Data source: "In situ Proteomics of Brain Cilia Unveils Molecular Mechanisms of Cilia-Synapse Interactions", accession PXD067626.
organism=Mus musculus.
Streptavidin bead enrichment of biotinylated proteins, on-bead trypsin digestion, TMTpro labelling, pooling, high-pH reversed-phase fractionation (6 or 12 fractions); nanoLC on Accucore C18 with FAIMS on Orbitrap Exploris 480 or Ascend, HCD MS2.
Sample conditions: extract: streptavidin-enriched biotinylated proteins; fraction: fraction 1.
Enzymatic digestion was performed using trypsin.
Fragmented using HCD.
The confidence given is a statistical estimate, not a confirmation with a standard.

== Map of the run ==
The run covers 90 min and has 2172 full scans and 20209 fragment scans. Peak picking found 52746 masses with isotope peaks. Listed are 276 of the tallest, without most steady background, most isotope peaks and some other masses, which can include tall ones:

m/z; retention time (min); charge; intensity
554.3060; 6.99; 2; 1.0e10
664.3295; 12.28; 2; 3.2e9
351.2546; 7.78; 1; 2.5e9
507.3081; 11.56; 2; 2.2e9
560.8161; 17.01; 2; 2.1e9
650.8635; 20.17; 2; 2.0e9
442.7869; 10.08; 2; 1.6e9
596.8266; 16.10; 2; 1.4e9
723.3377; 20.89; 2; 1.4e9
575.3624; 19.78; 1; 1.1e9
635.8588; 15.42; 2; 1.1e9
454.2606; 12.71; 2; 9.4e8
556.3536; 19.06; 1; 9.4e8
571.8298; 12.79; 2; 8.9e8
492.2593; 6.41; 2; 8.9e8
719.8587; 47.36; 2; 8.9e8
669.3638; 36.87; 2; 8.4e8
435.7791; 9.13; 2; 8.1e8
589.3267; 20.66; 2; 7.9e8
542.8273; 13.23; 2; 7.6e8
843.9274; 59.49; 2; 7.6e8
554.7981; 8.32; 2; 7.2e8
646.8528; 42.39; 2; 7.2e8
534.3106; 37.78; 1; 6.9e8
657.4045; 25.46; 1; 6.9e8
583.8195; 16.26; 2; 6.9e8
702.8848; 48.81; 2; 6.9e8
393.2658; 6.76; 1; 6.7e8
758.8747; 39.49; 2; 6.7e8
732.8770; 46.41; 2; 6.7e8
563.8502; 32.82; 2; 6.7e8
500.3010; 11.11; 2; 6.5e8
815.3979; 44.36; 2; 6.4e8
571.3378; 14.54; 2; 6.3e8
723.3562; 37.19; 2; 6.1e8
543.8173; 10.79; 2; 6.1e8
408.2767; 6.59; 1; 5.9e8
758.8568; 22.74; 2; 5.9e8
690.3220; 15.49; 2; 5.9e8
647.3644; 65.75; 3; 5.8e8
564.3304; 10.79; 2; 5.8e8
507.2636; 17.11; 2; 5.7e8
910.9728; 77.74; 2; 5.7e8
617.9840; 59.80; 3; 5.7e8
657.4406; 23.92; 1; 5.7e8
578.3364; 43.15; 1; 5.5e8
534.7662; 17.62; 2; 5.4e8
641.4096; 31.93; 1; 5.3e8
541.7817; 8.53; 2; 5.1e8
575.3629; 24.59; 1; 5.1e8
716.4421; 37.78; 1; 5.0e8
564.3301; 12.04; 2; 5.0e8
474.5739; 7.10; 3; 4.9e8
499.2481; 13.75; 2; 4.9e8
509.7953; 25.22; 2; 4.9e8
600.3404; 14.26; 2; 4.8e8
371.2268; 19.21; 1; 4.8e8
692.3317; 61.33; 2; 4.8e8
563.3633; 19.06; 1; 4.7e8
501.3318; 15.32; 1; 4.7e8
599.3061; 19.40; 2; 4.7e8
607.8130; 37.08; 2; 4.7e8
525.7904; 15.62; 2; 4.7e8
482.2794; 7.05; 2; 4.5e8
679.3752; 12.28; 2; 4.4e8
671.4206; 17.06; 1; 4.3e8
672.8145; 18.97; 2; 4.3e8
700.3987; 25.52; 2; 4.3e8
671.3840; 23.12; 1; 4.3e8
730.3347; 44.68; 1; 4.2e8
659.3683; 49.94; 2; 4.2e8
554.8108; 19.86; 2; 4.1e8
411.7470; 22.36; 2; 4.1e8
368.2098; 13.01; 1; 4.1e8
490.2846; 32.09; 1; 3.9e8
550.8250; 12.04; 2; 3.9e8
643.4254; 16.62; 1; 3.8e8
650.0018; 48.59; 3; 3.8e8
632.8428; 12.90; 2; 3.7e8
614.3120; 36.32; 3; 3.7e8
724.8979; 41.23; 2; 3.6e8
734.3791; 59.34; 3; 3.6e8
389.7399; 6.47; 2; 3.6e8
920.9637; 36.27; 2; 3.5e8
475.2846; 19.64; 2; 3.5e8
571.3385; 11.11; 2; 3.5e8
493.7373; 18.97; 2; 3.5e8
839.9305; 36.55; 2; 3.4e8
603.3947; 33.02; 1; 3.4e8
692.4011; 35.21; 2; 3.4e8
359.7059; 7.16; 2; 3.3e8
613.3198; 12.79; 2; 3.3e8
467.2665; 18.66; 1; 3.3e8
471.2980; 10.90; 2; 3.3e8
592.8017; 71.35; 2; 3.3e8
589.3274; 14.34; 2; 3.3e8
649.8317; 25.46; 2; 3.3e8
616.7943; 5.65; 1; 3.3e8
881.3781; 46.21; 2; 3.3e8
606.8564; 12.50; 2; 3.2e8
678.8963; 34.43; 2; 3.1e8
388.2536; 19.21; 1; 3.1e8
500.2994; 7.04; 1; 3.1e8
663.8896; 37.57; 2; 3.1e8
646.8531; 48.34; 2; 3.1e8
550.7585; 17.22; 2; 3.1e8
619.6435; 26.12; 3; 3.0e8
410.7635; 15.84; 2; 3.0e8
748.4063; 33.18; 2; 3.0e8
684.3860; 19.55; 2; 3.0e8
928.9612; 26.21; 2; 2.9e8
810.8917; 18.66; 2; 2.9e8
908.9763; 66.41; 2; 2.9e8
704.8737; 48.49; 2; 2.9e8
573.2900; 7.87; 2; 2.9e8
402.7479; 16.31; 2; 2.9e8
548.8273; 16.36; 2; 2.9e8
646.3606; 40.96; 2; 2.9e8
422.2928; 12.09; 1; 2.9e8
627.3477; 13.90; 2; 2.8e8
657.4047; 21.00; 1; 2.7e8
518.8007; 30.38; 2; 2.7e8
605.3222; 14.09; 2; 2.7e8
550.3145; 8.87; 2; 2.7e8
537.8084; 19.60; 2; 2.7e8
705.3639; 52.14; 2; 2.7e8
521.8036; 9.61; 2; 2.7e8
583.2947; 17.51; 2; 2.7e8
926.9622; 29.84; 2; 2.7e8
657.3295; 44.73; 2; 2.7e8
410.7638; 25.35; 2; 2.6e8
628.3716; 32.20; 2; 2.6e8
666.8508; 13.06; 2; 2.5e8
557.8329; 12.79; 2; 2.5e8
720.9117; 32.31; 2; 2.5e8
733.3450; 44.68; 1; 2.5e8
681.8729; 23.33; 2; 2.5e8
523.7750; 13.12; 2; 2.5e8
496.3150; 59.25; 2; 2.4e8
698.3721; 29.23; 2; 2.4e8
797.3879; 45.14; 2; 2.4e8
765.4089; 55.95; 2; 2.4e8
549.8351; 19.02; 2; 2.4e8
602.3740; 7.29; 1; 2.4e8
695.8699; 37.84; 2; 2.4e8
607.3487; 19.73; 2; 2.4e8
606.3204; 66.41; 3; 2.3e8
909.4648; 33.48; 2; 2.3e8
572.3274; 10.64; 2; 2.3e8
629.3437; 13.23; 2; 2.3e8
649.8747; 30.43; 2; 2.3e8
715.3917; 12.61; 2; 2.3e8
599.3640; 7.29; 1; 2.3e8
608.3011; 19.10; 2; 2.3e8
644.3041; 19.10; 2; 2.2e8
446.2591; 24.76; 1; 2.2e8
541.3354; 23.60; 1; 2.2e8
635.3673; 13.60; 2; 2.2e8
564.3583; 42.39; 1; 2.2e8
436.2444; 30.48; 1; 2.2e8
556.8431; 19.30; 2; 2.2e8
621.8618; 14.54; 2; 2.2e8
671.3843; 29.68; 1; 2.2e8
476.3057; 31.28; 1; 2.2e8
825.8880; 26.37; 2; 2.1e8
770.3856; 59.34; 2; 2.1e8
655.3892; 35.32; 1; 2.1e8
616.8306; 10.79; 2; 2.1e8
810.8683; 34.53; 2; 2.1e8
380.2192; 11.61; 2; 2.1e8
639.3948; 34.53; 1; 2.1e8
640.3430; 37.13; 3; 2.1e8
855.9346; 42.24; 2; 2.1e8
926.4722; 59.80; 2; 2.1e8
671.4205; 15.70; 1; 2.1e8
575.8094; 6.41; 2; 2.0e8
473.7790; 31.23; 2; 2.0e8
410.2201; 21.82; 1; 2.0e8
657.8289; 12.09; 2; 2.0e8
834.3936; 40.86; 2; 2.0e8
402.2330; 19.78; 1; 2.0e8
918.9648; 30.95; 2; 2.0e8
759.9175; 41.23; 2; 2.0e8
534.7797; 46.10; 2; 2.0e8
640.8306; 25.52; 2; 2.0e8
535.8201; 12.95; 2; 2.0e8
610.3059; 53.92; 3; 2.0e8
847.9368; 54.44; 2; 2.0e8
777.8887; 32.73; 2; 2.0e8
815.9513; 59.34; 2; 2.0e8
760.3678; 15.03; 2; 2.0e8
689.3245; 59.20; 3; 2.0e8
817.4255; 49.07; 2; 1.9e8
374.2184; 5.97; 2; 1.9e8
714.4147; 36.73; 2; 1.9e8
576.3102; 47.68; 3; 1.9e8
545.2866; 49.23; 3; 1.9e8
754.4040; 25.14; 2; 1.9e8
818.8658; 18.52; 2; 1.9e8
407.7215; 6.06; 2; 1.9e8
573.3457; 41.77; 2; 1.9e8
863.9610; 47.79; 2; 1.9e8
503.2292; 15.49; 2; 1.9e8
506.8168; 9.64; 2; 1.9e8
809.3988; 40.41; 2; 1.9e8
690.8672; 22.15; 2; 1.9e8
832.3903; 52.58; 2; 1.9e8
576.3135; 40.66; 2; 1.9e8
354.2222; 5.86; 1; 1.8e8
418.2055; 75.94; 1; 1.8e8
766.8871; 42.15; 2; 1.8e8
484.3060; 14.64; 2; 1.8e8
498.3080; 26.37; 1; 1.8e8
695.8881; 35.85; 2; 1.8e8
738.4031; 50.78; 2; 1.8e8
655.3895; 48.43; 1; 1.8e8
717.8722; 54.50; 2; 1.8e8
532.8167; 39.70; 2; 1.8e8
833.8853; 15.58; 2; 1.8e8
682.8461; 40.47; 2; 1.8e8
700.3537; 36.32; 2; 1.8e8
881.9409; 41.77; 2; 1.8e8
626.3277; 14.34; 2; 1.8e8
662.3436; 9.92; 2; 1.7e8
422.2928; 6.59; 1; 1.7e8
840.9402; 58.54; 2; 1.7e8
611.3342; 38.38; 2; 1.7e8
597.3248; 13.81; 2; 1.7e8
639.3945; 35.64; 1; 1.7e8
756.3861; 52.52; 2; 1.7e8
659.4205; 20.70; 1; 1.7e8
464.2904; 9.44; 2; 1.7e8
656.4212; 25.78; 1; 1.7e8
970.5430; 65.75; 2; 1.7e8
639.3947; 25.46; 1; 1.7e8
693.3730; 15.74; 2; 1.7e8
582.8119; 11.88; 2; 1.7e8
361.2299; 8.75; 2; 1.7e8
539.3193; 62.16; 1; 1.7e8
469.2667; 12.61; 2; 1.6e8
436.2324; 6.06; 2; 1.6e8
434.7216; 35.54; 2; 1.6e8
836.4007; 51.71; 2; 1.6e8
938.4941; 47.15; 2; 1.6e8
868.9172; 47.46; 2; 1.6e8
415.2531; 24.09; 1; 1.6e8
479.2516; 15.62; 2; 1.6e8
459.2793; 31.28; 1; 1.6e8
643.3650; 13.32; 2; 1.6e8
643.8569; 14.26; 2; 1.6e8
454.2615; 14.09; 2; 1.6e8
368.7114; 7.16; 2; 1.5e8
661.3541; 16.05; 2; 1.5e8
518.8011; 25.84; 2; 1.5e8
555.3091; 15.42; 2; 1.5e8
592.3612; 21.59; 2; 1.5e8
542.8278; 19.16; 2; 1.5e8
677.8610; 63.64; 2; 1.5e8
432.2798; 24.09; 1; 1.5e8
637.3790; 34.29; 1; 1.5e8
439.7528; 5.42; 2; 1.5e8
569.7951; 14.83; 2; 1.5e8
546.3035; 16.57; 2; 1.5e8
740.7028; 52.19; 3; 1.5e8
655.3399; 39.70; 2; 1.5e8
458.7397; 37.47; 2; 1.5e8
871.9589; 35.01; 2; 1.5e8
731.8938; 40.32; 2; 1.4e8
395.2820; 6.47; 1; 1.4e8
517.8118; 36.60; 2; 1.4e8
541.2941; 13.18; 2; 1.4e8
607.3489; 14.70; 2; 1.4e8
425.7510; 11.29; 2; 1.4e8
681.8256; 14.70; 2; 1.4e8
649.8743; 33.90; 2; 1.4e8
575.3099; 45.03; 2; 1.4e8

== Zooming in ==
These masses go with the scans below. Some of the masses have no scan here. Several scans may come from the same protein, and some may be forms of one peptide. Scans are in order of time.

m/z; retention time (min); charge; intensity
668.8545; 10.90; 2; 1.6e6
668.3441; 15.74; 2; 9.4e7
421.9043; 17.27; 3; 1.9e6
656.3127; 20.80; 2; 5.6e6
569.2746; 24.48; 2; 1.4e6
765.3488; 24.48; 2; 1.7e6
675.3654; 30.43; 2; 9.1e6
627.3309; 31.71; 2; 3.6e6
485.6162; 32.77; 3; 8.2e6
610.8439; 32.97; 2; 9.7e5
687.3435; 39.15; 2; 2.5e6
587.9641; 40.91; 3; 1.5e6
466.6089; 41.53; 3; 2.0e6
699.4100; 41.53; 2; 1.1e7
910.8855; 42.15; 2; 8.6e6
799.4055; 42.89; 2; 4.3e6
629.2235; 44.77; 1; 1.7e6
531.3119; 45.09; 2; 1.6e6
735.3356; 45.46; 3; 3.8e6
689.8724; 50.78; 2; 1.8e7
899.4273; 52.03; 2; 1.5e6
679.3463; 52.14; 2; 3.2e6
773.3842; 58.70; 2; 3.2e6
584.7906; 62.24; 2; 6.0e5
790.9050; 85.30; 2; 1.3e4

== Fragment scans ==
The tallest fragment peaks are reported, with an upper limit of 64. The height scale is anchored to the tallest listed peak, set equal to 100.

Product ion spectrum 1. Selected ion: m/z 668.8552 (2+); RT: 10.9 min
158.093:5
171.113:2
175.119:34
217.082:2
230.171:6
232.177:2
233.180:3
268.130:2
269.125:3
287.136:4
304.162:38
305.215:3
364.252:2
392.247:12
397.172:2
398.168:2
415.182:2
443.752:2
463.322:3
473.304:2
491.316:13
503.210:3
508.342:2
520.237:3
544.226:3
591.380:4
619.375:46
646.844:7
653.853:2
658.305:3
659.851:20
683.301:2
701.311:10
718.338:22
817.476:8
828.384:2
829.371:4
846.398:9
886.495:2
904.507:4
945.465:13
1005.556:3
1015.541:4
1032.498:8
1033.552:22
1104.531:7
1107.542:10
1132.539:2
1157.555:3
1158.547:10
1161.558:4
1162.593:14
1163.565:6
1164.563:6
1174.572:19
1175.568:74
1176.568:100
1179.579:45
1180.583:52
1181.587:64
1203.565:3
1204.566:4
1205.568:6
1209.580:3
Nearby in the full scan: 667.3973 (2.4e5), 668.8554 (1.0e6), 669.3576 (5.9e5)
Identified fragments:
619.375: b3
304.162: y2
175.119: y1
718.338: y6
1033.552: b7
659.851: prec-H2O++
1162.593: b8
491.316: b2
945.465: y8
392.247: b1
701.311: y6-NH3
846.398: y7
817.476: b5
158.093: y1-NH3
904.507: b6
287.136: y2-NH3
591.380: a3
1015.541: b7-H2O
829.371: y7-NH3
305.215: tag ion
503.210: y4-NH3
520.237: y4
1005.556: a7
544.226: int PTSEE
463.322: a2
415.182: int PTSE
886.495: b6-H2O
473.304: b2-H2O
828.384: y7-H2O
364.252: a1
Match: (tmtpro)-SVQPTSEER
Conf.: 99%
Source protein: Septin-9 (Septin9, Q80UG5)

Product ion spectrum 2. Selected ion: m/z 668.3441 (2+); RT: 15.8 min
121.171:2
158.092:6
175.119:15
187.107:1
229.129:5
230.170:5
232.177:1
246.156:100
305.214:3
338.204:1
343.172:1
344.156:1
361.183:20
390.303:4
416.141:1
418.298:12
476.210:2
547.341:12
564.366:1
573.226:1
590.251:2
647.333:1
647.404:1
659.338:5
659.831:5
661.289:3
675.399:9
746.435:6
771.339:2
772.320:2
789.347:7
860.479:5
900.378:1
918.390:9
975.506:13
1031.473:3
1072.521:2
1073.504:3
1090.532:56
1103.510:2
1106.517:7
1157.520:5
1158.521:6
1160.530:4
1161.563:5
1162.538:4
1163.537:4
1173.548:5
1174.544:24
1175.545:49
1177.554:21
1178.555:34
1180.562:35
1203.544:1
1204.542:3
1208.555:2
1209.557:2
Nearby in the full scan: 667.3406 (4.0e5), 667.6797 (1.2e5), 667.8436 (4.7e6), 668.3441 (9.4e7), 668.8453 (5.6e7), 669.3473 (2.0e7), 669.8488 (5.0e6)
Identified fragments:
246.156: y2
1090.532: b7
361.183: y3
175.119: y1
975.506: b6
418.298: b1
547.341: b2
675.399: b3
918.390: y8
789.347: y7
746.435: b4
158.092: y1-NH3
659.831: prec-NH3++
229.129: y2-NH3
659.338: prec-H2O++
860.479: b5
1161.563: b8
390.303: a1
305.214: tag ion
1073.504: b7-NH3
661.289: y6
772.320: y7-NH3
590.251: y5
476.210: y4
771.339: y7-H2O
1072.521: b7-H2O
344.156: y3-NH3
573.226: y5-NH3
647.404: a3
900.378: y8-H2O
343.172: y3-H2O
416.141: int ANDD
Match: (tmtpro)-LEQANDDAR
Conf.: 99%
Source protein: Trafficking protein particle complex subunit 5 (Trappc5, Q9CQA1)

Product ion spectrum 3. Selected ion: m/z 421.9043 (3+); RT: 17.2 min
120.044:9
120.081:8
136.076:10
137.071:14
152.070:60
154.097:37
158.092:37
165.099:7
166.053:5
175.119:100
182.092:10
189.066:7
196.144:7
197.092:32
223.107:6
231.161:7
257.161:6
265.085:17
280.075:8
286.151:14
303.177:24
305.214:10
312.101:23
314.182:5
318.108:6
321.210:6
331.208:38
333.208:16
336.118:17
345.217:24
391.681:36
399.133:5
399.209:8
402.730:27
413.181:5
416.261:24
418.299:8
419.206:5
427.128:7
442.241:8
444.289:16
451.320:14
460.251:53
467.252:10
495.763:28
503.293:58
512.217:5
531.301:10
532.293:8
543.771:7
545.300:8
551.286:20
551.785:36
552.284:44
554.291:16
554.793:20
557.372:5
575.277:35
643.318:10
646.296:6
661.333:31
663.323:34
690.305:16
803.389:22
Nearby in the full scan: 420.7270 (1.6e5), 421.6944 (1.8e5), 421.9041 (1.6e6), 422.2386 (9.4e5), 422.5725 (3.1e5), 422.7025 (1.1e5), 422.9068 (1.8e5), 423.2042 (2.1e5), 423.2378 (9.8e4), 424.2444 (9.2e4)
Identified fragments:
175.119: y1
460.251: y4
331.208: y3
158.092: y1-NH3
575.277: y5
495.763: b6++
402.730: b4++
345.217: b3++
803.389: y7
690.305: y6
305.214: tag ion
467.252: b5++
442.241: y4-H2O
545.300: b7++
231.161: b1++
257.161: y2-NH3
557.372: b2-NH3
314.182: y3-NH3
Match: (tmtpro)-RLDDEGVR
Conf.: 99%
Source protein: UPF3 regulator of nonsense transcripts homolog B (yeast) (Upf3b, Q3ULL6)

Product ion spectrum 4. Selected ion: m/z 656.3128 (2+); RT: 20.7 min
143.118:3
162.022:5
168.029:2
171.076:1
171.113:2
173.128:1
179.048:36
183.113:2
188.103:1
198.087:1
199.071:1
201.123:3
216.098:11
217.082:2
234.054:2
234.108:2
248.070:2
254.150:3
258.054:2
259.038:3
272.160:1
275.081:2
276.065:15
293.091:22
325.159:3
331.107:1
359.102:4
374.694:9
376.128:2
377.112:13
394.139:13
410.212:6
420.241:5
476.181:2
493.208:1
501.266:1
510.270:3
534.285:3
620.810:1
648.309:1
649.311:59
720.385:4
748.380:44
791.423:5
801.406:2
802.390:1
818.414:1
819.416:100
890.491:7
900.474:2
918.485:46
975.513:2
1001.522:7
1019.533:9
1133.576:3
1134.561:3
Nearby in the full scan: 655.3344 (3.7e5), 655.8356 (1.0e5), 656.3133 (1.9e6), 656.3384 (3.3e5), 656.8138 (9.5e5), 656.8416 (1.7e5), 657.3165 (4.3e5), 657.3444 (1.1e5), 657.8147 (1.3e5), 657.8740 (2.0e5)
Identified fragments:
819.416: b5
649.311: b3
918.485: b6
748.380: b4
179.048: y1
293.091: y2
276.065: y2-NH3
377.112: y3-NH3
394.139: y3
216.098: int TN
1019.533: b7
1001.522: b7-H2O
890.491: a6
791.423: a5
420.241: b1
720.385: a4
1133.576: b8
254.150: int AVT-H2O
534.285: b2
201.123: int VT
143.118: int VA-CO
183.113: int VT-H2O
275.081: y2-H2O
171.113: int VA
376.128: y3-H2O
476.181: y4-NH3
900.474: b6-H2O
801.406: b5-H2O
493.208: y4
802.390: b5-NH3
198.087: int TN-H2O
272.160: int AVT
173.128: int VT-CO
188.103: int TN-CO
Match: (tmtpro)-DNDVAVTNC(cam)
Conf.: 99%
Source protein: Tenascin-R (Tnr, Q8BYI9)

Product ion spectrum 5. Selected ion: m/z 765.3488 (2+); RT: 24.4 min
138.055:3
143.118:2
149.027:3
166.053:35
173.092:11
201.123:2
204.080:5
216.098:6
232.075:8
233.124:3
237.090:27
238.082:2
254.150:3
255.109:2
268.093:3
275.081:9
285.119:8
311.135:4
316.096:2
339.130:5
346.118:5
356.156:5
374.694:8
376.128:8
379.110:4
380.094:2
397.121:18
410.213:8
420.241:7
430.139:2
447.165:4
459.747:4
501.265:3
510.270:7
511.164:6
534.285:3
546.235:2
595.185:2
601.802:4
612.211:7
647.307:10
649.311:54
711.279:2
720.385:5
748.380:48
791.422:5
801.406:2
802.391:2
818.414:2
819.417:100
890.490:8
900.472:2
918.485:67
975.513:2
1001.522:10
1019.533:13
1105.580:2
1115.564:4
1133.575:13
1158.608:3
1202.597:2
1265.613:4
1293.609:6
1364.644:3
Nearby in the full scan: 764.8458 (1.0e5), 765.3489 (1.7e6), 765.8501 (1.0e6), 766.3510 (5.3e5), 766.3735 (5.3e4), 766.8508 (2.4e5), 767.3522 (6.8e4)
Compared with scan 4, the neutral mass is about 218.07 Da heavier. Recurring here: that scan's b1, b2, b3, b4, b5, b6, b7 and b8. Moved by the same mass: scan 4's y1 to 397.121 (y3 here), y2 to 511.164 (y4 here), y3 to 612.211 (y5 here), y4 to 711.279 (y6 here).
Identified fragments:
819.417: b5
918.485: b6
649.311: b3
748.380: b4
166.053: y1
237.090: y2
397.121: y3
1133.575: b8
1019.533: b7
173.092: y2-CH4SO
1001.522: b7-H2O
275.081: int NC(cam)
232.075: int C(cam)A
890.490: a6
376.128: int TNC(cam)
612.211: y5
420.241: b1
216.098: int TN
1293.609: b9
511.164: y4
346.118: int NC(cam)A
791.422: a5
204.080: int C(cam)A-CO
720.385: a4
379.110: y3-H2O
447.165: y4-CH4SO
1265.613: a9
1115.564: b8-H2O
534.285: b2
1364.644: b10
801.406: b5-H2O
711.279: y6
595.185: y5-NH3
900.472: b6-H2O
802.391: b5-NH3
201.123: int VT
1105.580: a8
Match: (tmtpro)-DNDVAVTNC(cam)AM(ox)
Conf.: 99%
Source protein: Tenascin-R (Tnr, Q8BYI9)

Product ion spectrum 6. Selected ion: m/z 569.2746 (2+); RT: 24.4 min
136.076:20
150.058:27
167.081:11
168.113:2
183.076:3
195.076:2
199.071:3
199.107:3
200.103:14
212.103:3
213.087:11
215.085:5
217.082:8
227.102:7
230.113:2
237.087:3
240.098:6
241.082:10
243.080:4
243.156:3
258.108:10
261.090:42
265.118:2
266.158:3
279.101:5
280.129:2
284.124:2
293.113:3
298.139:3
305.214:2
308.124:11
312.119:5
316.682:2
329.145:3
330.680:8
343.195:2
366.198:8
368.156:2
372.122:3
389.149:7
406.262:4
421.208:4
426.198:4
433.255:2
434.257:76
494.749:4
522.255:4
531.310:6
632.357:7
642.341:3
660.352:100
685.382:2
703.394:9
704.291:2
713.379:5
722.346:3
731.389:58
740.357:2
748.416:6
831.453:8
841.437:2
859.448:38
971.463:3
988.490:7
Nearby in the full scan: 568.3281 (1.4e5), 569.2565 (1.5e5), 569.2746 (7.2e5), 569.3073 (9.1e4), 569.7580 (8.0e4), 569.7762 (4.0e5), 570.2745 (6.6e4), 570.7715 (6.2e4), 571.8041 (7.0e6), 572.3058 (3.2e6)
Identified fragments:
660.352: b3
434.257: b1
731.389: b4
261.090: y2-H2O
859.448: b5
150.058: y1
200.103: int AQ
258.108: int QE
703.394: a4
831.453: a5
227.102: int PE
389.149: y3-H2O
632.357: a3
988.490: b6
240.098: int QE-H2O
531.310: b2
279.101: y2
713.379: b4-H2O
406.262: a1
426.198: int PEAQ
329.145: int EAQ
642.341: b3-H2O
298.139: int PEA
199.107: int PE-CO
971.463: b6-NH3
230.113: int QE-CO
280.129: int PEA-H2O
305.214: tag ion
841.437: b5-H2O
704.291: y6
Match: (tmtpro)-EPEAQEM
Conf.: 99%
Source protein: Septin-9 (Septin9, Q80UG5)

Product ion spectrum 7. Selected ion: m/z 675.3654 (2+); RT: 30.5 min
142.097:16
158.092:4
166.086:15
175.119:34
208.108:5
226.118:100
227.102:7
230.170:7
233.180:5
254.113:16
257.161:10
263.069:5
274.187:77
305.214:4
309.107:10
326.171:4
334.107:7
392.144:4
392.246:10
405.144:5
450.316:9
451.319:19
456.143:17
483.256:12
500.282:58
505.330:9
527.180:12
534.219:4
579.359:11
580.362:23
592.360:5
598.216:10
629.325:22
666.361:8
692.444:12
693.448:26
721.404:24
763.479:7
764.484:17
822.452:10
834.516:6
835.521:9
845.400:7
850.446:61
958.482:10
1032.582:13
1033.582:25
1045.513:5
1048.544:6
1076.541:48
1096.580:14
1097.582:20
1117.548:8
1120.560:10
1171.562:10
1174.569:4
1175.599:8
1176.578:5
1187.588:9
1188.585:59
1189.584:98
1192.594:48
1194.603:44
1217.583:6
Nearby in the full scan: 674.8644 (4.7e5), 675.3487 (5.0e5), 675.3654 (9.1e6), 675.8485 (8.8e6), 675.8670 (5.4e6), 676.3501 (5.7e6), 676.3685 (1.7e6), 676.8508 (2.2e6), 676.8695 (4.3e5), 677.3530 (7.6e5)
Identified fragments:
274.187: y2
850.446: b5
500.282: y4
1076.541: b7
175.119: y1
721.404: b4
629.325: y5
483.256: y4-NH3
392.246: b1
822.452: a5
958.482: y8
257.161: y2-NH3
505.330: b2
666.361: prec-H2O++
1175.599: b8
845.400: y7
1048.544: a7
592.360: b3
305.214: tag ion
158.092: y1-NH3
326.171: int PEV
Match: (tmtpro)-SLSEEPEVR
Conf.: 99%
Source protein: Tyrosine 3-monooxygenase (Th, P24529)

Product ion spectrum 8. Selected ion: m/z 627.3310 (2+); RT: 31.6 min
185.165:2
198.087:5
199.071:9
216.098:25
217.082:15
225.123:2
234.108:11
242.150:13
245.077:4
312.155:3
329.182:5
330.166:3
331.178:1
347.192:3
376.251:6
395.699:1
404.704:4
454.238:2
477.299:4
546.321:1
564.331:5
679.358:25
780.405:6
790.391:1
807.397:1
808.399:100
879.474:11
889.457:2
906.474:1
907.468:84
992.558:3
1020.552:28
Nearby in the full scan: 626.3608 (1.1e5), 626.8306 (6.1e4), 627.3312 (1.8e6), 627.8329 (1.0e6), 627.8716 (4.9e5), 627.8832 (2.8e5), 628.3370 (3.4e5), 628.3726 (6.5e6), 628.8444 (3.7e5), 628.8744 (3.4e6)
Identified fragments:
808.399: b5
907.468: b6
1020.552: b7
216.098: y2-H2O
679.358: b4
217.082: y2-NH3
242.150: int LQ
234.108: y2
879.474: a6
780.405: a5
376.251: b1
564.331: b3
329.182: y3-H2O
477.299: b2
245.077: int DE
330.166: y3-NH3
992.558: a7
347.192: y3
889.457: b6-H2O
546.321: b3-H2O
790.391: b5-H2O
Match: (tmtpro)-ATSDEVLQS
Conf.: 99%
Source protein: Protein phosphatase 1E (Ppm1e, Q80TL0)

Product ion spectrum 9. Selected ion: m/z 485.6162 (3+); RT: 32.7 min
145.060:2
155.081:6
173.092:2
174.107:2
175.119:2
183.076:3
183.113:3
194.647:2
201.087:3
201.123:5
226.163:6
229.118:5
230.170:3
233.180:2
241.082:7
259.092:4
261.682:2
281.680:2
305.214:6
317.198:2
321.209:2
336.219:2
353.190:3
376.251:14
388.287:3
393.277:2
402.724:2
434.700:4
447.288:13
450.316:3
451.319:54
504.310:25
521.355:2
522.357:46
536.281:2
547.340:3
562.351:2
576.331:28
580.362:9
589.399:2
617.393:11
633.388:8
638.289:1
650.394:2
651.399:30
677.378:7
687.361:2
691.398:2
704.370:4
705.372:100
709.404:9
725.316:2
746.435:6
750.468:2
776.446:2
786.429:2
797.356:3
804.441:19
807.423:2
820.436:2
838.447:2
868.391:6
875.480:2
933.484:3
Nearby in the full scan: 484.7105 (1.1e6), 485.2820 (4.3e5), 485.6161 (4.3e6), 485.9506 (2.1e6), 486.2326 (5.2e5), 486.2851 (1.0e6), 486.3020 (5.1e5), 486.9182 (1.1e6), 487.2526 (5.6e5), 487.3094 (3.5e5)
Identified fragments:
705.372: b4
451.319: y1
522.357: y2
651.399: y3
576.331: b3
804.441: b5
376.251: b1
447.288: b2
633.388: y3-H2O
677.378: a4
241.082: int EE-H2O
226.163: y1++
305.214: tag ion
229.118: int EV
201.123: int EV-CO
259.092: int EE
183.076: int AE-H2O
933.484: b6
201.087: int AE
261.682: y2++
750.468: y4
317.198: y3-H2O++
776.446: a5
786.429: b5-H2O
687.361: b4-H2O
173.092: int AE-CO
Match: (tmtpro)-AAEEVEAK(tmtpro)
Conf.: 99%
Source protein: MICOS complex subunit Mic19 (Chchd3, Q9CRB9)

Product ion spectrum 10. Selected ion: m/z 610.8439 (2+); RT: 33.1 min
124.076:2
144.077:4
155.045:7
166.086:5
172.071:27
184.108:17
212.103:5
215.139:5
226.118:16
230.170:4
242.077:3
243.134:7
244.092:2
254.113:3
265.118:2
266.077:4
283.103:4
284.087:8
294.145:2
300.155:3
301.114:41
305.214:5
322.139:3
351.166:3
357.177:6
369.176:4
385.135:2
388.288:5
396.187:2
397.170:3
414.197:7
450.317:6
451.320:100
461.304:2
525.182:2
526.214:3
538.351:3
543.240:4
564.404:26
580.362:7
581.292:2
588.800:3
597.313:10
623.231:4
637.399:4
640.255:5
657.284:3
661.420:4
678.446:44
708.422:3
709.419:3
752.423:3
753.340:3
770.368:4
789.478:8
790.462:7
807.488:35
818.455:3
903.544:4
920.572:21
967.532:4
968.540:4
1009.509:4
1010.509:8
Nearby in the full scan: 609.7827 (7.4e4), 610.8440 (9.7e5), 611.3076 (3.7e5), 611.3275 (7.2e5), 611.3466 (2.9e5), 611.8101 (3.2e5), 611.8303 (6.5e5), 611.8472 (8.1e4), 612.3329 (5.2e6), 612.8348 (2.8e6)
Identified fragments:
451.320: y1
678.446: y3
807.488: y4
564.404: y2
789.478: y4-H2O
414.197: b4
790.462: y4-NH3
357.177: int ENI
640.255: b6-NH3
305.214: tag ion
661.420: y3-NH3
770.368: b7
543.240: b5
397.170: b4-NH3
753.340: b7-NH3
657.284: b6
526.214: b5-NH3
300.155: int EAV
396.187: b4-H2O
244.092: b2
Match: NEAVENIK(tmtpro)
Conf.: 98%
Source protein: Inactive phospholipase C-like protein 1 (Plcl1, Q3USB7)

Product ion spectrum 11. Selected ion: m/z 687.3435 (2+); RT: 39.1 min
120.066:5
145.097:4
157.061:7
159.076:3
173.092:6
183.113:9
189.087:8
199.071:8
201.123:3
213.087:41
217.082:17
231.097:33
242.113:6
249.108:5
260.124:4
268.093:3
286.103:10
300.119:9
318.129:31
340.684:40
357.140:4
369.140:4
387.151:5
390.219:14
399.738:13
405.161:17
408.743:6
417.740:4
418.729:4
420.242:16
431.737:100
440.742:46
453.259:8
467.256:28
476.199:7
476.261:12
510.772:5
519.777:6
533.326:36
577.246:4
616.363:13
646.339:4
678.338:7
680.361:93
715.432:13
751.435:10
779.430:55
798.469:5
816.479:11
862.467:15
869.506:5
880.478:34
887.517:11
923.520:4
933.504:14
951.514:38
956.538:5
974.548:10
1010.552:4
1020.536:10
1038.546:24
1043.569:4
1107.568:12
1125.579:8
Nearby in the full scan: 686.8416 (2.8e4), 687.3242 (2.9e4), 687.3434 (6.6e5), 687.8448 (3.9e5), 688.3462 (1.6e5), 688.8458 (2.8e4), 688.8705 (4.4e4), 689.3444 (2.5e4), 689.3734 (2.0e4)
Identified fragments:
680.361: b3
779.430: b4
951.514: b6
533.326: b2
880.478: b5
231.097: y2-H2O
318.129: y3-H2O
1038.546: b7
217.082: int SE
405.161: y4-H2O
420.242: b1
862.467: b5-H2O
933.504: b6-H2O
616.363: b3-CH4SO
715.432: b4-CH4SO
1107.568: b8-H2O
816.479: b5-CH4SO
887.517: b6-CH4SO
1020.536: b7-H2O
974.548: b7-CH4SO
751.435: a4
183.113: int VT-H2O
199.071: int SE-H2O
189.087: int SE-CO
1125.579: b8
678.338: prec-H2O++
476.199: y5-H2O
242.113: int TAS-H2O
173.092: int TA
120.066: y1
249.108: y2
1010.552: a7
923.520: a6
145.097: int TA-CO
260.124: int TAS
577.246: y6-H2O
159.076: int AS
201.123: int VT
Match: (tmtpro)-DLM(ox)VTASSET
Conf.: 99%
Source protein: Tenascin-R (Tnr, Q8BYI9)

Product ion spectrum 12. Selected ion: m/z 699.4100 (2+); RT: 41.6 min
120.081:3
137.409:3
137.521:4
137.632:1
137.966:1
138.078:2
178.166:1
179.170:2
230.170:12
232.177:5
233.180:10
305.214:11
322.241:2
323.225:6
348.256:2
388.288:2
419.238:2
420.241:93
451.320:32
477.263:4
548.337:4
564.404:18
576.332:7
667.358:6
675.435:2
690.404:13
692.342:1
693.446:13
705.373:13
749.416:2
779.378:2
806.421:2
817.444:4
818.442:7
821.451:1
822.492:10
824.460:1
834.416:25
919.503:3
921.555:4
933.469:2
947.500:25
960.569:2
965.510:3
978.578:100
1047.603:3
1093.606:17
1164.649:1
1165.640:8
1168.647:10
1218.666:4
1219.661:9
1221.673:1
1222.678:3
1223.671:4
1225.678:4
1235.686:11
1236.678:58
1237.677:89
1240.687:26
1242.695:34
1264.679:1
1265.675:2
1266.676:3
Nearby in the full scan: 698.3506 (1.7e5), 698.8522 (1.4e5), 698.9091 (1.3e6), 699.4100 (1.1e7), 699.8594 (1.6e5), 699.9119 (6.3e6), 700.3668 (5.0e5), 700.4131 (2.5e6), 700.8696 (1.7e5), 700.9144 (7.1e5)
Identified fragments:
978.578: y6
420.241: b1
451.320: y1
947.500: b6
834.416: b5
564.404: y2
690.404: prec-H2O++
705.373: b4
693.446: y3
305.214: tag ion
822.492: y4
576.332: b3
548.337: a3
921.555: y5
477.263: b2
919.503: a6
960.569: y6-H2O
806.421: a5
675.435: y3-H2O
Match: (tmtpro)-DGVEEIK(tmtpro)
Conf.: 99%
Source protein: Ribosomal protein S6 kinase alpha-2 (Rps6ka2, Q9WUT3) (or a close relative)

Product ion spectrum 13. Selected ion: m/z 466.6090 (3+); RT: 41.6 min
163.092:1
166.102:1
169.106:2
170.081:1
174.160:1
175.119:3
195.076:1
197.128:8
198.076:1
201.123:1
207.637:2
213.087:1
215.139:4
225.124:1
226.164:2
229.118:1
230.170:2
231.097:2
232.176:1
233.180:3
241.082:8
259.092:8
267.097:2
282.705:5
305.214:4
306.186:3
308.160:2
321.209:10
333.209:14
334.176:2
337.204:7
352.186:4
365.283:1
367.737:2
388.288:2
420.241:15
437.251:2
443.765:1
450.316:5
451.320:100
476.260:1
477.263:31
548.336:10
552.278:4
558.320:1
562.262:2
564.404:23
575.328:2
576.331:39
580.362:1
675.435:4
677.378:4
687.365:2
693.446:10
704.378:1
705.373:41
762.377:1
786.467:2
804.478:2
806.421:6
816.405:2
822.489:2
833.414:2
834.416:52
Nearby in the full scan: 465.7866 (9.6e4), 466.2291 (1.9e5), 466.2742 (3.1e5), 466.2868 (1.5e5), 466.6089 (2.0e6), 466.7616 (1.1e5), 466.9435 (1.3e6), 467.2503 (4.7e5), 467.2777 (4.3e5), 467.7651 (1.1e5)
Same neutral mass as scan 12, at another charge and at about the same time. Shared peaks include scan 12's b2, b3, b4, b5, y1, y2, y3 and y4.
Identified fragments:
451.320: y1
834.416: b5
705.373: b4
576.331: b3
477.263: b2
564.404: y2
420.241: b1
548.336: a3
693.446: y3
241.082: int EE-H2O
259.092: int EE
806.421: a5
282.705: y2++
305.214: tag ion
675.435: y3-H2O
677.378: a4
226.164: y1++
822.489: y4
804.478: y4-H2O
231.097: int EE-CO
687.365: b4-H2O
816.405: b5-H2O
201.123: int VE-CO
558.320: b3-H2O
229.118: int VE
Match: (tmtpro)-DGVEEIK(tmtpro)
Conf.: 99%
Source protein: Ribosomal protein S6 kinase alpha-2 (Rps6ka2, Q9WUT3) (or a close relative)

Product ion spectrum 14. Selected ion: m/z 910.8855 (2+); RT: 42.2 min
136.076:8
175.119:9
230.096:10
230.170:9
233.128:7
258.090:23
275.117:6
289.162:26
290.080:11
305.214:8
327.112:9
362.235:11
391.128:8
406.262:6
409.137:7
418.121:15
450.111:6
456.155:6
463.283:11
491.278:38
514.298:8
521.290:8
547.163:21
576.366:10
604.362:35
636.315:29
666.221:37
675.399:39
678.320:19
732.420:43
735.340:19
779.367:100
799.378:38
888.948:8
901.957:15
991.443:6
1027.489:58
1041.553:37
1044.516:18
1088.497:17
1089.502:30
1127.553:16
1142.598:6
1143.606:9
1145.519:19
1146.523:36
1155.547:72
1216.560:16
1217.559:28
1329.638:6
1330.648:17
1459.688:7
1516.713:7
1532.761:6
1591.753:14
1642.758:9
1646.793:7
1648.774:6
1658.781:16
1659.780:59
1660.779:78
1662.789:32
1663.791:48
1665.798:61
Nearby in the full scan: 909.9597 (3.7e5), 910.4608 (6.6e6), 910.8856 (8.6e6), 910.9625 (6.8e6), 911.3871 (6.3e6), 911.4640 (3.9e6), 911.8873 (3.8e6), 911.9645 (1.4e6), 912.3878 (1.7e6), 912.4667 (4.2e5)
Identified fragments:
1155.547: b7
1027.489: b6
799.378: b4
666.221: y5
636.315: b3
1127.553: a7
391.128: y3-H2O
136.076: imm. Y
305.214: tag ion
521.290: b2
409.137: y3
406.262: b1
Match: (tmtpro)-TDDYLDQPC(cam)C(cam)ET
Conf.: 99%
Source protein: Rab GDP dissociation inhibitor beta (Gdi2, Q61598)

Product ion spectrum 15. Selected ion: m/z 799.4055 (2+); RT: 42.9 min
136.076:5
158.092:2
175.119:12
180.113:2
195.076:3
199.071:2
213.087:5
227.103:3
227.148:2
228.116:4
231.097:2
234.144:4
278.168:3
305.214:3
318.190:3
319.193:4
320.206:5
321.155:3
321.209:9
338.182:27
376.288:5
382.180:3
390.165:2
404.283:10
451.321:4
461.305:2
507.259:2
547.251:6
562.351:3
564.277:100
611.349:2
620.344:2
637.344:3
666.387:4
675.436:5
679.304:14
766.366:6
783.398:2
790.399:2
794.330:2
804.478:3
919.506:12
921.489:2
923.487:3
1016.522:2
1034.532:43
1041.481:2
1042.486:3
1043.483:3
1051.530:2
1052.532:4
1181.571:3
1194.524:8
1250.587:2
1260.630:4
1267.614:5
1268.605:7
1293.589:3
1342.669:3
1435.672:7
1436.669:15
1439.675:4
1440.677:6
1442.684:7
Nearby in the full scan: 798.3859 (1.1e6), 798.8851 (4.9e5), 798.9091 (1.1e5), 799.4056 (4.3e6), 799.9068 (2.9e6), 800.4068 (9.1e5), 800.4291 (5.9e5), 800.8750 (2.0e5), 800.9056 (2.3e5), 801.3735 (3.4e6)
Identified fragments:
564.277: y4
1034.532: b7
338.182: y2
679.304: y5
175.119: y1
919.506: b6
404.283: b1
1194.524: y10
547.251: y4-NH3
213.087: int DP
675.436: b4
376.288: a1
136.076: imm. Y
1260.630: b9
804.478: b5
321.155: y2-NH3
562.351: b3
305.214: tag ion
227.103: int PE
461.305: b2
790.399: prec-H2O++
794.330: y6
1016.522: b7-H2O
158.092: y1-NH3
390.165: int PEY
Match: (tmtpro)-VGTIEDDPEYR
Conf.: 99%
Source protein: UPF3 regulator of nonsense transcripts homolog B (yeast) (Upf3b, Q3ULL6)

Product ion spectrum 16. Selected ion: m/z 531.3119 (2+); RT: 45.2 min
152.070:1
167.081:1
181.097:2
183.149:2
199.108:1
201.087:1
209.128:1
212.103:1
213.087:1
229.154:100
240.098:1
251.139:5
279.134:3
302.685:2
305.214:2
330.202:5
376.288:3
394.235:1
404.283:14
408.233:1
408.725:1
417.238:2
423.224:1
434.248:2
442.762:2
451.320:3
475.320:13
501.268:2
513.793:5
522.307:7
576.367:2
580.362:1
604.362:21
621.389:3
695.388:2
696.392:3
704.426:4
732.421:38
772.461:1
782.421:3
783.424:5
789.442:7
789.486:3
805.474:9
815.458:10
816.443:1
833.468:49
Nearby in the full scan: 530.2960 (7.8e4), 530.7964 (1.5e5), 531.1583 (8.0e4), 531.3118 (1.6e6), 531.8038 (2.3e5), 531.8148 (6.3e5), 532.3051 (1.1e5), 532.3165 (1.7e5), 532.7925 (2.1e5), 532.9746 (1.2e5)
Identified fragments:
229.154: y2
833.468: b5
732.421: b4
604.362: b3
404.283: b1
475.320: b2
815.458: b5-H2O
805.474: a5
522.307: prec-H2O++
330.202: y3
704.426: a4
376.288: a1
576.367: a3
305.214: tag ion
181.097: int TP-H2O
201.087: int AE
816.443: b5-NH3
199.108: int TP
Match: (tmtpro)-VAEQTPL
Conf.: 95%
Source protein: Aldehyde dehydrogenase, mitochondrial (Aldh2, P47738) (or a close relative)

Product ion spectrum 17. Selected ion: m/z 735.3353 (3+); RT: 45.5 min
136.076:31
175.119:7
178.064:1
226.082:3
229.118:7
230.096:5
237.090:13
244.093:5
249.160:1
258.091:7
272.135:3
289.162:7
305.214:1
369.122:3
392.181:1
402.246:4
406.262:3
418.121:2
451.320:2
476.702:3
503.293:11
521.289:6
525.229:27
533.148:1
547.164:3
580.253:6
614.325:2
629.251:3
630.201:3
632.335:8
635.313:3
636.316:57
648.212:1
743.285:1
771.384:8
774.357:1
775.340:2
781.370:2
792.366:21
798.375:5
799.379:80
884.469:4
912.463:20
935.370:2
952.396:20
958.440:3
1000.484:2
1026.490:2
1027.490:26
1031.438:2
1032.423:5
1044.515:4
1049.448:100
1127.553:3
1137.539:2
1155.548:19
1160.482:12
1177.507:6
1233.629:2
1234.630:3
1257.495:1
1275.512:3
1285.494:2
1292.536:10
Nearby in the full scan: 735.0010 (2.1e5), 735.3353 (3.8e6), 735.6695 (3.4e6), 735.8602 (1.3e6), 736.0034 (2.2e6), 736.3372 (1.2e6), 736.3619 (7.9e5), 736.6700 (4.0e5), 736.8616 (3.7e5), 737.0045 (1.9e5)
Relative to scan 14, this peptide measures about 383.23 Da heavier. Recurring here: that scan's b1, b2, b3, b4, b6 and b7. Moved by the same mass: scan 14's y3 to 792.366 (y6 here), y5 to 1049.448 (y8 here).
Identified fragments:
1049.448: y8
799.379: b4
636.316: b3
136.076: imm. Y
525.229: y8++
1027.490: b6
792.366: y6
952.396: y7
912.463: b5
1155.548: b7
1160.482: y9-NH3
503.293: y4
1292.536: y10
771.384: a4
632.335: y5
258.091: int PC(cam)
229.118: int LD
289.162: y2
175.119: y1
1177.507: y9
580.253: y9-H2O++
521.289: b2
244.093: int DQ
230.096: int PC(cam)-CO
1032.423: y8-NH3
402.246: y3
884.469: a5
272.135: y2-NH3
1127.553: a7
1275.512: y10-NH3
476.702: y7++
406.262: b1
547.164: int PC(cam)C(cam)E
935.370: y7-NH3
418.121: int PC(cam)C(cam)
1031.438: y8-H2O
1137.539: b7-H2O
775.340: y6-NH3
781.370: b4-H2O
614.325: y5-H2O
392.181: int DYL
648.212: int PC(cam)C(cam)ET
774.357: y6-H2O
305.214: tag ion
Match: (tmtpro)-TDDYLDQPC(cam)C(cam)ETINR
Conf.: 99%
Source protein: Rab GDP dissociation inhibitor beta (Gdi2, Q61598)

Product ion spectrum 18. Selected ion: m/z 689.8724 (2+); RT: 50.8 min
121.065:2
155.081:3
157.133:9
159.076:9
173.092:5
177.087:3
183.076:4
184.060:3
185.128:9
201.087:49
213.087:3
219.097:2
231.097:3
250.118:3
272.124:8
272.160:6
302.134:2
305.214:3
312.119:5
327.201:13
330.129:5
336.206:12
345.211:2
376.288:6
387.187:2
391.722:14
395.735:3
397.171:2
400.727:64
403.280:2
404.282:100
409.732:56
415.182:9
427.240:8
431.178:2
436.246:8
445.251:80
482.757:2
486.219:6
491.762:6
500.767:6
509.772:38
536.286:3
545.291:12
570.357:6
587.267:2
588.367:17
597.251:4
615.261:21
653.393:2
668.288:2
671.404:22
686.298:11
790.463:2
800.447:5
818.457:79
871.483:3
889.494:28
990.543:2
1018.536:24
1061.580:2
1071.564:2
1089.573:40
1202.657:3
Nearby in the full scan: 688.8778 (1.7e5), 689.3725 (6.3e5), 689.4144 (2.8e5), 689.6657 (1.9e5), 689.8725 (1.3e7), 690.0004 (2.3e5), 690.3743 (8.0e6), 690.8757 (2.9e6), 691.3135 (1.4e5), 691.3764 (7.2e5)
Identified fragments:
404.282: b1
818.457: b5
201.087: int EA
1089.573: b8
889.494: b6
1018.536: b7
671.404: b4-H2O
615.261: int PSTEAE
588.367: b3
185.128: int AL
415.182: int PSTE
157.133: int AL-CO
159.076: y2-H2O
272.124: int AEA
376.288: a1
570.357: b3-H2O
486.219: int PSTEA
272.160: y3-H2O
800.447: b5-H2O
173.092: int EA-CO
330.129: int EAE
312.119: int EAE-H2O
183.076: int EA-H2O
213.087: int TE-H2O
231.097: int TE
177.087: y2
871.483: b6-H2O
305.214: tag ion
1202.657: b9
302.134: int TEA
1061.580: a8
790.463: a5
431.178: int TEAE
990.543: a7
1071.564: b8-H2O
Match: (tmtpro)-VPSTEAEALAS
Conf.: 99%
Source protein: Rab GDP dissociation inhibitor beta (Gdi2, Q61598)

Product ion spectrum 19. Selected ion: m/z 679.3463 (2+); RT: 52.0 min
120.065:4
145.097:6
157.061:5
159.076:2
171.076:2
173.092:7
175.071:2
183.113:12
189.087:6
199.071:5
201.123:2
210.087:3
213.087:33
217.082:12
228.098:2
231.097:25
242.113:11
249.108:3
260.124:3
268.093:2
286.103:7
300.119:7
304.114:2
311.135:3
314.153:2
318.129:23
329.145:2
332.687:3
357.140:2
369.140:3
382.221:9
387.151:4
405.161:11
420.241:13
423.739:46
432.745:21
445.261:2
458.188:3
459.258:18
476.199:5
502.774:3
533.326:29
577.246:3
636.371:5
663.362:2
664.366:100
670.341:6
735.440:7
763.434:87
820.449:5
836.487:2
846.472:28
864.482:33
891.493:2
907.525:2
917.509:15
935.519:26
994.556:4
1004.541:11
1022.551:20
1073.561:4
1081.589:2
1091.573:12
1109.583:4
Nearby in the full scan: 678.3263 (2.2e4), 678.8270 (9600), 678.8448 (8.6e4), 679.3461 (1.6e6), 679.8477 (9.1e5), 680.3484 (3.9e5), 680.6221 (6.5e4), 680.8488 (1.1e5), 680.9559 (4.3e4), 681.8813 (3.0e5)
Compared with scan 11, the neutral mass is about 15.99 Da lighter. The peaks in common include that scan's b1, b2, y1 and y2. Shifted by that mass: that scan's b3 to 664.366, b4 to 763.434, b5 to 864.482, b6 to 935.519, b7 to 1022.551.
Identified fragments:
664.366: b3
763.434: b4
864.482: b5
533.326: b2
846.472: b5-H2O
935.519: b6
231.097: y2-H2O
318.129: y3-H2O
1022.551: b7
917.509: b6-H2O
420.241: b1
1091.573: b8-H2O
183.113: int VT-H2O
217.082: int SE
1004.541: b7-H2O
405.161: y4-H2O
242.113: int TAS-H2O
286.103: int SSE-H2O
173.092: int TA
735.440: a4
189.087: int SE-CO
670.341: prec-H2O++
145.097: int TA-CO
199.071: int SE-H2O
157.061: int SS-H2O
636.371: a3
476.199: y5-H2O
1109.583: b8
120.065: y1
994.556: a7
260.124: int TAS
249.108: y2
577.246: y6-H2O
907.525: a6
201.123: int VT
304.114: int SSE
836.487: a5
175.071: int SS
159.076: int AS
1081.589: a8
Match: (tmtpro)-DLMVTASSET
Conf.: 99%
Source protein: Tenascin-R (Tnr, Q8BYI9)

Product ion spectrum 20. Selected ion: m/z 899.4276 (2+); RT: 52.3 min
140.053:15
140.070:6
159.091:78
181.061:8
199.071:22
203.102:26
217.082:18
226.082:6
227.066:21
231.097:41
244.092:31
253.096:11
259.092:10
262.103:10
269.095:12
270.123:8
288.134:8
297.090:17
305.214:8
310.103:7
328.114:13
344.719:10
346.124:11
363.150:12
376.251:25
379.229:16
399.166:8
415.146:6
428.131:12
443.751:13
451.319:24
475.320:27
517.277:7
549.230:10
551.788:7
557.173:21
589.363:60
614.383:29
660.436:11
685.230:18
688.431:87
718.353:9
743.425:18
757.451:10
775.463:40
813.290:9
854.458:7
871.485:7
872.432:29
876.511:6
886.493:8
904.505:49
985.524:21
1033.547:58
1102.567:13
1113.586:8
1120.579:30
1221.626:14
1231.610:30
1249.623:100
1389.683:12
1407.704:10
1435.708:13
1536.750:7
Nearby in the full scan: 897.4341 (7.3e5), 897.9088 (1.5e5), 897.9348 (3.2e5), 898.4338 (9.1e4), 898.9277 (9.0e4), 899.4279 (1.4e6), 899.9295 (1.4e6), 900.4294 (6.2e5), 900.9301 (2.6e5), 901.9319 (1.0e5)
Identified fragments:
1249.623: b9
688.431: b4
159.091: imm. W
589.363: b3
1033.547: b7
904.505: b6
231.097: int TE
775.463: b5
244.092: y2-H2O
1120.579: b8
1231.610: b9-H2O
475.320: b2
203.102: int TE-CO
376.251: b1
199.071: int SE-H2O
217.082: int SE
1221.626: a9
1102.567: b8-H2O
1435.708: b10
363.150: y3
660.436: a4
346.124: y3-NH3
259.092: int EE
262.103: y2
549.230: y4
757.451: b5-H2O
1407.704: a10
886.493: b6-H2O
305.214: tag ion
270.123: int WT-H2O
288.134: int WT
1536.750: b11
876.511: a6
Match: (tmtpro)-AVNVSEESEWTEN
Conf.: 99%
Source protein: Protein phosphatase 1E (Ppm1e, Q80TL0)

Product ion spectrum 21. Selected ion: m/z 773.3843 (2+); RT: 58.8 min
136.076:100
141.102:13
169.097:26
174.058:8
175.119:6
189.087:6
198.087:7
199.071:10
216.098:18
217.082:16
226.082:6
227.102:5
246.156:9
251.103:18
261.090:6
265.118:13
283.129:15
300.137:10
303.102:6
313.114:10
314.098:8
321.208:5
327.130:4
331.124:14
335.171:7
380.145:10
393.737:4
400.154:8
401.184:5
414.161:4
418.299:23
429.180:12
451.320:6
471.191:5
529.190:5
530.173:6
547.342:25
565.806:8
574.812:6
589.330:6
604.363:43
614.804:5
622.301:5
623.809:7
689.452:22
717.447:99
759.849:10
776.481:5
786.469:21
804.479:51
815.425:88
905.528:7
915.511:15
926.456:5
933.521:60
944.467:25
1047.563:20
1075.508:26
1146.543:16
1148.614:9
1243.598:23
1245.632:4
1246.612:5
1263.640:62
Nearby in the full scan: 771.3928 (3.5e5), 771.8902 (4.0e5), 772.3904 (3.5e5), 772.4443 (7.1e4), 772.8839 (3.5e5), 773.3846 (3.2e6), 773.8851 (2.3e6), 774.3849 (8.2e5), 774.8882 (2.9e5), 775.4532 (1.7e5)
Identified fragments:
136.076: imm. Y
717.447: b4
1263.640: b9
933.521: b6
804.479: b5
604.363: b3
547.342: b2
418.299: b1
689.452: a4
786.469: b5-H2O
1047.563: b7
216.098: int NT
217.082: int SE
283.129: y2
915.511: b6-H2O
331.124: int SEN
265.118: y2-H2O
199.071: int SE-H2O
380.145: y3-H2O
313.114: int SEN-H2O
1148.614: b8
198.087: int NT-H2O
905.528: a6
189.087: int SE-CO
1246.612: b9-NH3
776.481: a5
1245.632: b9-H2O
Match: (tmtpro)-LEGLSENTDYT
Conf.: 99%
Source protein: Tenascin-R (Tnr, Q8BYI9)

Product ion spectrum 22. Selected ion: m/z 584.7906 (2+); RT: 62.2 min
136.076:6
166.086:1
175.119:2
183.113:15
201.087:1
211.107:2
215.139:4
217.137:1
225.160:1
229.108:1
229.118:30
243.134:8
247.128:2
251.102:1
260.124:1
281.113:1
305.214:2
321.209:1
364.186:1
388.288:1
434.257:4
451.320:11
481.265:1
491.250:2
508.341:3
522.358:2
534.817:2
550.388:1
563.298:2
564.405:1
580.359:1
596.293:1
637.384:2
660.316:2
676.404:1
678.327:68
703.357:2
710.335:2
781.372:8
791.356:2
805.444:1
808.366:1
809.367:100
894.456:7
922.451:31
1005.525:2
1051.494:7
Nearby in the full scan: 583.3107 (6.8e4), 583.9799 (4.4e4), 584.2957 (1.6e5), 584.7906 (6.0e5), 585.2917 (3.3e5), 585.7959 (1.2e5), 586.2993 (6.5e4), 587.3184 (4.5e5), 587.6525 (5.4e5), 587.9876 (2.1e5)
Identified fragments:
809.367: b4
678.327: b3
922.451: b5
229.118: y2-H2O
781.372: a4
243.134: int LE
894.456: a5
1051.494: b6
215.139: int LE-CO
434.257: b1
563.298: b2
247.128: y2
791.356: b4-H2O
305.214: tag ion
660.316: b3-H2O
491.250: y4
Match: (tmtpro)-EEDMLEV
Conf.: 99%
Source protein: Tenascin-R (Tnr, Q8BYI9)

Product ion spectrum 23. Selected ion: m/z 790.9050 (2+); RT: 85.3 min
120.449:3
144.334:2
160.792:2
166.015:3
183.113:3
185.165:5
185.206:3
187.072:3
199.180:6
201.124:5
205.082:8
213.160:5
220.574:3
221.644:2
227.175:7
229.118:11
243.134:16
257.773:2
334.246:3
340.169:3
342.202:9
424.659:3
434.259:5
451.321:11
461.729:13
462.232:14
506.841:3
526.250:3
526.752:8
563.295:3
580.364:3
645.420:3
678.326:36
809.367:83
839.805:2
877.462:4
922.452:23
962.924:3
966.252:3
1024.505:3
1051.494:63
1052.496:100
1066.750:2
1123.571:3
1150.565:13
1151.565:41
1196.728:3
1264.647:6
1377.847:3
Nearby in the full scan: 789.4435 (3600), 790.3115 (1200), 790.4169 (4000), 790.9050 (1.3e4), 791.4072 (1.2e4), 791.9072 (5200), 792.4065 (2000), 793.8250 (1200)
Against scan 22, this peptide measures about 412.23 Da heavier. Shared peaks include scan 22's b1, b2, b3, b4, b5 and b6.
Identified fragments:
809.367: b4
1051.494: b6
678.326: b3
922.452: b5
243.134: int LE
1150.565: b7
229.118: int EV
342.202: int LEV
205.082: y2
227.175: int LL
199.180: int LL-CO
201.124: int EV-CO
213.160: int VL
434.259: b1
185.165: int VL-CO
563.295: b2
187.072: y2-H2O
Match: (tmtpro)-EEDMLEVLLDA
Conf.: 99%
Source protein: Tenascin-R (Tnr, Q8BYI9)

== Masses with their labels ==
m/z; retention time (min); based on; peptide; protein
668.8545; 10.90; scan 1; (tmtpro)-SVQPTSEER; Septin9
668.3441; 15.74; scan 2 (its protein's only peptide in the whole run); (tmtpro)-LEQANDDAR; Trappc5 (rests on one peptide)
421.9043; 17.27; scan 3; (tmtpro)-RLDDEGVR; Upf3b
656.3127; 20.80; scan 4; (tmtpro)-DNDVAVTNC(cam); Tnr
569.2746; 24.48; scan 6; (tmtpro)-EPEAQEM; Septin9
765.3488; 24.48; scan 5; (tmtpro)-DNDVAVTNC(cam)AM(ox); Tnr
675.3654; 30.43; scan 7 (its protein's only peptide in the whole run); (tmtpro)-SLSEEPEVR; Th (rests on one peptide)
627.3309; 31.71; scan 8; (tmtpro)-ATSDEVLQS; Ppm1e
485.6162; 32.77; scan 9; (tmtpro)-AAEEVEAK(tmtpro); Chchd3
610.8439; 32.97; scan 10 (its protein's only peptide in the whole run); NEAVENIK(tmtpro); Plcl1 (rests on one peptide)
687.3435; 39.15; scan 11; (tmtpro)-DLM(ox)VTASSET; Tnr
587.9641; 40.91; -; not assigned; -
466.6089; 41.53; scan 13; (tmtpro)-DGVEEIK(tmtpro); Rps6ka2 (or a close relative)
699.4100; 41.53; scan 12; (tmtpro)-DGVEEIK(tmtpro); Rps6ka2 (or a close relative)
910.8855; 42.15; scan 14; (tmtpro)-TDDYLDQPC(cam)C(cam)ET; Gdi2
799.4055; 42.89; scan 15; (tmtpro)-VGTIEDDPEYR; Upf3b
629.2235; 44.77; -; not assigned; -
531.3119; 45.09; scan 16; (tmtpro)-VAEQTPL; Aldh2 (or a close relative)
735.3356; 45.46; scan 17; (tmtpro)-TDDYLDQPC(cam)C(cam)ETINR; Gdi2
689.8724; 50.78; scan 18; (tmtpro)-VPSTEAEALAS; Gdi2
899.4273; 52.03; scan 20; (tmtpro)-AVNVSEESEWTEN; Ppm1e
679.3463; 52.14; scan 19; (tmtpro)-DLMVTASSET; Tnr
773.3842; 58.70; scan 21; (tmtpro)-LEGLSENTDYT; Tnr
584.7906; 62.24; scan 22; (tmtpro)-EEDMLEV; Tnr
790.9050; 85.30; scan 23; (tmtpro)-EEDMLEVLLDA; Tnr

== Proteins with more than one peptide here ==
- Scans 1 and 6: 2 peptides of Septin-9 (Septin9, Q80UG5). These scans cover residues 325-333 and 577-583 of its 583 residues.
- Scans 3 and 15: 2 peptides of UPF3 regulator of nonsense transcripts homolog B (yeast) (Upf3b, Q3ULL6). These scans cover residues 151-161 and 323-330 of its 472 residues.
- Scans 4, 5, 11, 19, 21, 22 and 23: 6 peptides of Tenascin-R (Tnr, Q8BYI9). These scans cover residues 691-700, 814-824, 1096-1106 and 1282-1292 of its 1358 residues.
- Scans 8 and 20: 2 peptides of Protein phosphatase 1E (Ppm1e, Q80TL0). These scans cover residues 165-173 and 491-503 of its 749 residues.
- Scans 14, 17 and 18: 3 peptides of Rab GDP dissociation inhibitor beta (Gdi2, Q61598). These scans cover residues 119-129 and 194-208 of its 445 residues.